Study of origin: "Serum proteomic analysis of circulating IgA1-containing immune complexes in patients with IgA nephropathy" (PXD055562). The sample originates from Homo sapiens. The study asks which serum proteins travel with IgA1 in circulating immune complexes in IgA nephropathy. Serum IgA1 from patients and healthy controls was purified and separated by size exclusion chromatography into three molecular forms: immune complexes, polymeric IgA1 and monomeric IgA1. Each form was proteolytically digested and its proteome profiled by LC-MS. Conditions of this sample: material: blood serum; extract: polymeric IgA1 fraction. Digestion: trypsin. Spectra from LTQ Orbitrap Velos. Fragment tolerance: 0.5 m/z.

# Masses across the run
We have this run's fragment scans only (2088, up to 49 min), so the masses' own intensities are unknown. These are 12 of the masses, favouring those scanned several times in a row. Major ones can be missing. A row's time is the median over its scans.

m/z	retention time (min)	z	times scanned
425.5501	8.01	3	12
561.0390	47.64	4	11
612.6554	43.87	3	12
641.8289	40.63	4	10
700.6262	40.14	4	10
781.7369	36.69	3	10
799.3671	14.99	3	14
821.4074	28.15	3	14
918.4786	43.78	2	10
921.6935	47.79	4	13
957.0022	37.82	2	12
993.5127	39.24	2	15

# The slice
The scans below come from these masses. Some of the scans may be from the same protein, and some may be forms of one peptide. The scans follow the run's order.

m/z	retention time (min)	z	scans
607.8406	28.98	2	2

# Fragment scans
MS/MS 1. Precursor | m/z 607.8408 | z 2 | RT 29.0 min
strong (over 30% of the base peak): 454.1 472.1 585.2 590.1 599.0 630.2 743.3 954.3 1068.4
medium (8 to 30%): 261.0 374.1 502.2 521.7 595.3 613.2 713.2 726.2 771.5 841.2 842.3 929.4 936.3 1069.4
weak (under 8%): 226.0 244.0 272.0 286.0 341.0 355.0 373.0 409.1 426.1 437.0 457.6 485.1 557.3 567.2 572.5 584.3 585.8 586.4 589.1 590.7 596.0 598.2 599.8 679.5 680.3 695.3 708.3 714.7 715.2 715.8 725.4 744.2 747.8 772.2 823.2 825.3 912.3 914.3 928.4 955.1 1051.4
Plausible peptides: {"[Acetyl]-EAKTLGTVTPR": "95%"}
Source protein: Cyclin-dependent kinase 2-interacting protein (CINP, Q9BW66)
Peak labels: y2 = 272.0, y3-H2O = 355.0, y3 = 373.0, b4-H2O = 454.1, b4 or y4 = 472.1, b5-H2O = 567.2, b5 = 585.2, precursor-H2O^2 = 599.0, y6-NH3 = 613.2, y6 = 630.2, a7 = 715.2, b7-NH3 = 726.2, y7 = 743.3, y7 iso1 = 744.2, b8-NH3 = 825.3

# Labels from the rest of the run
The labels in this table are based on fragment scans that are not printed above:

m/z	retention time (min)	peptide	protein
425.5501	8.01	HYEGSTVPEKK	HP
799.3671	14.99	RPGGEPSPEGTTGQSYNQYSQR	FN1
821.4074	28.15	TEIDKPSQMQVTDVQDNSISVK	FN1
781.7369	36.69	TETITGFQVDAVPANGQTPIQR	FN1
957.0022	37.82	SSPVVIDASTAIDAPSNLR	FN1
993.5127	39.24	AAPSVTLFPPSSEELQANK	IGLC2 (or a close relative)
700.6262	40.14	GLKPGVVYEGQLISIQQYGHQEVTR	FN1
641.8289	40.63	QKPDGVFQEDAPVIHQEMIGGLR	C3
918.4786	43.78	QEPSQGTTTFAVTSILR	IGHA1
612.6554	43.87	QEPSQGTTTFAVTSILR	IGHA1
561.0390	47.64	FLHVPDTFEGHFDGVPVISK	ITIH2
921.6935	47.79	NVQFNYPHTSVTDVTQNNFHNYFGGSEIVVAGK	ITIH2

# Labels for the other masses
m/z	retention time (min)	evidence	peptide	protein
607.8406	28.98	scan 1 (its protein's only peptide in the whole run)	[Acetyl]-EAKTLGTVTPR	CINP (rests on one peptide)